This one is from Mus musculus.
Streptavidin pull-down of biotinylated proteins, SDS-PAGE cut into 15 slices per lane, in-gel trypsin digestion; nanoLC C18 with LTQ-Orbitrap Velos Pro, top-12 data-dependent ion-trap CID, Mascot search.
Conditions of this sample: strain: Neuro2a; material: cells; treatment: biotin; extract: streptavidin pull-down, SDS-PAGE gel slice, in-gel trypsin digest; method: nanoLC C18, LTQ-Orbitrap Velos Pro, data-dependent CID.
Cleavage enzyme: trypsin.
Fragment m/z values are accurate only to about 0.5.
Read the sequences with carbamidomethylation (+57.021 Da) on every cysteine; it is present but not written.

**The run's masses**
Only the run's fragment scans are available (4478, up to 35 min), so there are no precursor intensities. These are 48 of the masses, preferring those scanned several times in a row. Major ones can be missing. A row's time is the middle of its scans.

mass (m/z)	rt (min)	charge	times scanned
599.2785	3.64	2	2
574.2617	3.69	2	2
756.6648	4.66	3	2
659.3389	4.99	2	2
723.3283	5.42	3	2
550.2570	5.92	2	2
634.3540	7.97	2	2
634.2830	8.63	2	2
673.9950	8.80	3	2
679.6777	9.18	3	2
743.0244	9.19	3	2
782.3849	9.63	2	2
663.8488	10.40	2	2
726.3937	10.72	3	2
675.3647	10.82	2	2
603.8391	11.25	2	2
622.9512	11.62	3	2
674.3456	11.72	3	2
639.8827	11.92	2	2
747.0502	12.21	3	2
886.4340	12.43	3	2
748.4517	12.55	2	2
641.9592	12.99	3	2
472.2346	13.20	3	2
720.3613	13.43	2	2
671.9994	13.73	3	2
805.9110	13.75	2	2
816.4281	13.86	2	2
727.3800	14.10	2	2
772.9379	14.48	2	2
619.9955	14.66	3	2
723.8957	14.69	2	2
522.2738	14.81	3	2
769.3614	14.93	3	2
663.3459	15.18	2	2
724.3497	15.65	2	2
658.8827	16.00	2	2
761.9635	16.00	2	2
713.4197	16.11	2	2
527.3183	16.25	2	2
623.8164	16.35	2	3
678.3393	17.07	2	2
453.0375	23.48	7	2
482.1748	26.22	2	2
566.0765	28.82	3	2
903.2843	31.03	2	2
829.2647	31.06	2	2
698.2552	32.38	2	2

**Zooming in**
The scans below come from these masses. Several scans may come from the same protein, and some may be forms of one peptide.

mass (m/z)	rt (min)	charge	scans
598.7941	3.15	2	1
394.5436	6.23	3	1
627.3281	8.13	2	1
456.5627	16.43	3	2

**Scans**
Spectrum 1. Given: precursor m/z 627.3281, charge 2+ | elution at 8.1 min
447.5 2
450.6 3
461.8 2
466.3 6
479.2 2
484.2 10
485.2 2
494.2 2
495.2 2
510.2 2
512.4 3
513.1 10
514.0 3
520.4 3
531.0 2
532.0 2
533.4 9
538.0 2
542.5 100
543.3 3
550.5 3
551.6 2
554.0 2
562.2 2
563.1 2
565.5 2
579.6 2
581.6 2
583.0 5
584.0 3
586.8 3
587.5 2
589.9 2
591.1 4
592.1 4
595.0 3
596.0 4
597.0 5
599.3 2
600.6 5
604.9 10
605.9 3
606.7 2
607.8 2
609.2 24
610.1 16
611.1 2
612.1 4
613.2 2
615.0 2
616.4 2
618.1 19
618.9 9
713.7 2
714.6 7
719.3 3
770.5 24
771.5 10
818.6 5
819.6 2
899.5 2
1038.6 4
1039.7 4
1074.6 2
Best candidate: GLPSEPGQLAER
Assignment confidence: 98%
Protein: Activating molecule in BECN1-regulated autophagy protein 1 (Ambra1, A2AH22)
Interpreted peaks: {"616.4": "y5", "770.5": "y7", "899.5": "y8", "542.5": "y10++", "484.2": "b5", "533.4": "y10-H2O++", "466.3": "b5-H2O", "618.1": "precursor-H2O++", "485.2": "b5 isotope", "771.5": "y7 isotope"}

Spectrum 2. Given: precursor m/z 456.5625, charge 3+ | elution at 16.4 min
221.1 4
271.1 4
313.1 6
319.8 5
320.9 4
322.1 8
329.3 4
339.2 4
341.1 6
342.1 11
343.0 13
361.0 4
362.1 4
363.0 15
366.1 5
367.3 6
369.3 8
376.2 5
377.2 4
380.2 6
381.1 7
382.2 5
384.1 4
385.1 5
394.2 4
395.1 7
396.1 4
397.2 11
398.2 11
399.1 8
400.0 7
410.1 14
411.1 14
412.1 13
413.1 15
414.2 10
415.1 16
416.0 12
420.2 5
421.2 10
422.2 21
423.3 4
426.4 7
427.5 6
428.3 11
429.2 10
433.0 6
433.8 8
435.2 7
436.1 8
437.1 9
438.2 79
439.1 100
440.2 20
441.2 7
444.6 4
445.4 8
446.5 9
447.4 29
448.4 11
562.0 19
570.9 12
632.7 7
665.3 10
Best candidate: unidentified

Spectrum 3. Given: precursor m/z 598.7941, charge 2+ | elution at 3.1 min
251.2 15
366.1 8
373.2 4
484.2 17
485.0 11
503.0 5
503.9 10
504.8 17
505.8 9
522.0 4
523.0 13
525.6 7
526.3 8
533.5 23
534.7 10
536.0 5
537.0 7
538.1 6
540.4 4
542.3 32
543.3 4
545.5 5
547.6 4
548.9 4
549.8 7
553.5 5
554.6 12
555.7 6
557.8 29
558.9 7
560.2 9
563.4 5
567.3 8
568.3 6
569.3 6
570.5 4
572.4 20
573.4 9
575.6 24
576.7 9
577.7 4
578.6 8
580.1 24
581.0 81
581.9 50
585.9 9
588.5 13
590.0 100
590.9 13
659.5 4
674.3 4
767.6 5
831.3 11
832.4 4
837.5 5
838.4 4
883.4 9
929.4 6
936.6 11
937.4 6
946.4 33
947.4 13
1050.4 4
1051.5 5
Best candidate: LHDGNHYVNK
Assignment confidence: 99%
Protein: Eukaryotic translation initiation factor 2-alpha kinase 3 (Eif2ak3, Q9Z2B5)
Interpreted peaks: {"523.0": "y4", "831.3": "y7", "946.4": "y8", "542.3": "y9++", "251.2": "b2", "366.1": "b3", "537.0": "b5", "674.3": "b6", "837.5": "b7", "936.6": "b8", "1050.4": "b9", "929.4": "y8-NH3", "533.5": "y9-H2O++", "590.0": "precursor-H2O++", "832.4": "y7 isotope", "937.4": "b8 isotope", "947.4": "y8 isotope"}

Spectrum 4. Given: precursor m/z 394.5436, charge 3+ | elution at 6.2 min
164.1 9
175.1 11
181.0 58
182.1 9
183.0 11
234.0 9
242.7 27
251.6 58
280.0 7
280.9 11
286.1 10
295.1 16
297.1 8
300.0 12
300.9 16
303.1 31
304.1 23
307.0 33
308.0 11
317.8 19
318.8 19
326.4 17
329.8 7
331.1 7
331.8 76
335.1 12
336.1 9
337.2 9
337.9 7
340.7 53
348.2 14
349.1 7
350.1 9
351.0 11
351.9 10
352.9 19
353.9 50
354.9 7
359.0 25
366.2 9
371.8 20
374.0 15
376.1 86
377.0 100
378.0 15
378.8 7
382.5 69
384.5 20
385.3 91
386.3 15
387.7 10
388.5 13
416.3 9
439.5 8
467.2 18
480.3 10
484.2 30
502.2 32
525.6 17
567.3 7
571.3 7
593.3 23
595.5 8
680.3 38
Best candidate: EVADSPPPLTR
Assignment confidence: 90%
Protein: Protein ITPRID2 (Itprid2, Q922B9)
Interpreted peaks: {"175.1": "y1", "680.3": "y6", "340.7": "y6++", "384.5": "y7++", "502.2": "b5", "251.6": "b5++", "300.0": "b3 or b6++"}

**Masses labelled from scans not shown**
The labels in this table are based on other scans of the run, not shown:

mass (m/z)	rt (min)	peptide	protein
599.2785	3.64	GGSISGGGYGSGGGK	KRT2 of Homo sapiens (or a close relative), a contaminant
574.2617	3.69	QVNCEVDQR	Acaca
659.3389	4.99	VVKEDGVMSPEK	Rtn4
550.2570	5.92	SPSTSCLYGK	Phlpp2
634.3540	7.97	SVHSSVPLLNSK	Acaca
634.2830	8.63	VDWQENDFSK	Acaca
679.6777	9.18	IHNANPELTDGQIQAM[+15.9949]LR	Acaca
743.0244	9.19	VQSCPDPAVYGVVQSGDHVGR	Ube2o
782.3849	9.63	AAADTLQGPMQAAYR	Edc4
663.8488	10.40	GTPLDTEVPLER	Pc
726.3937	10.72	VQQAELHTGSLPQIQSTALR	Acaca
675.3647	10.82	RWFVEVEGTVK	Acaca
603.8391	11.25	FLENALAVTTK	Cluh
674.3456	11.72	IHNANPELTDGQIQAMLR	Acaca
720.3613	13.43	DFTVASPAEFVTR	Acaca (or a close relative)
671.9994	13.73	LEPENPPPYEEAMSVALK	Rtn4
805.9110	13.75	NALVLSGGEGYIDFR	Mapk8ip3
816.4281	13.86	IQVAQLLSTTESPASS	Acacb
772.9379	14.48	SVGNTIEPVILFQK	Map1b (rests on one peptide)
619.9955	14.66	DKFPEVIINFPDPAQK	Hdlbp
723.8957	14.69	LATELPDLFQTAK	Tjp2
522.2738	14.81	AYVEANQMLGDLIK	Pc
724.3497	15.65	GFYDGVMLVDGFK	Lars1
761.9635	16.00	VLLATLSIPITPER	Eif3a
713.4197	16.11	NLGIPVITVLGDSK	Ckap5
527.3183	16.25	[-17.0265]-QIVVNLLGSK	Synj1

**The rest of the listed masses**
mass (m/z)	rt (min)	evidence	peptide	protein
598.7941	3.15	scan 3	LHDGNHYVNK	Eif2ak3
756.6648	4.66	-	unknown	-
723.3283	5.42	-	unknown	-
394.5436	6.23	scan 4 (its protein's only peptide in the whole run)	EVADSPPPLTR	Itprid2 (rests on one peptide)
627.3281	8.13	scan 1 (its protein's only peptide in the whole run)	GLPSEPGQLAER	Ambra1 (rests on one peptide)
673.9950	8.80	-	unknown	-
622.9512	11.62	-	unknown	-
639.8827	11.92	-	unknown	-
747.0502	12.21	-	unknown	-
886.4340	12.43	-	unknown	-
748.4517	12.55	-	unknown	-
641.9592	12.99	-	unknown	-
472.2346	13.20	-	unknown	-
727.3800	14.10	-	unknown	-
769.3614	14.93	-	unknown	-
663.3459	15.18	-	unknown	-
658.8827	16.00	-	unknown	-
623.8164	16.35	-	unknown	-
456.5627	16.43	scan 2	unknown	-
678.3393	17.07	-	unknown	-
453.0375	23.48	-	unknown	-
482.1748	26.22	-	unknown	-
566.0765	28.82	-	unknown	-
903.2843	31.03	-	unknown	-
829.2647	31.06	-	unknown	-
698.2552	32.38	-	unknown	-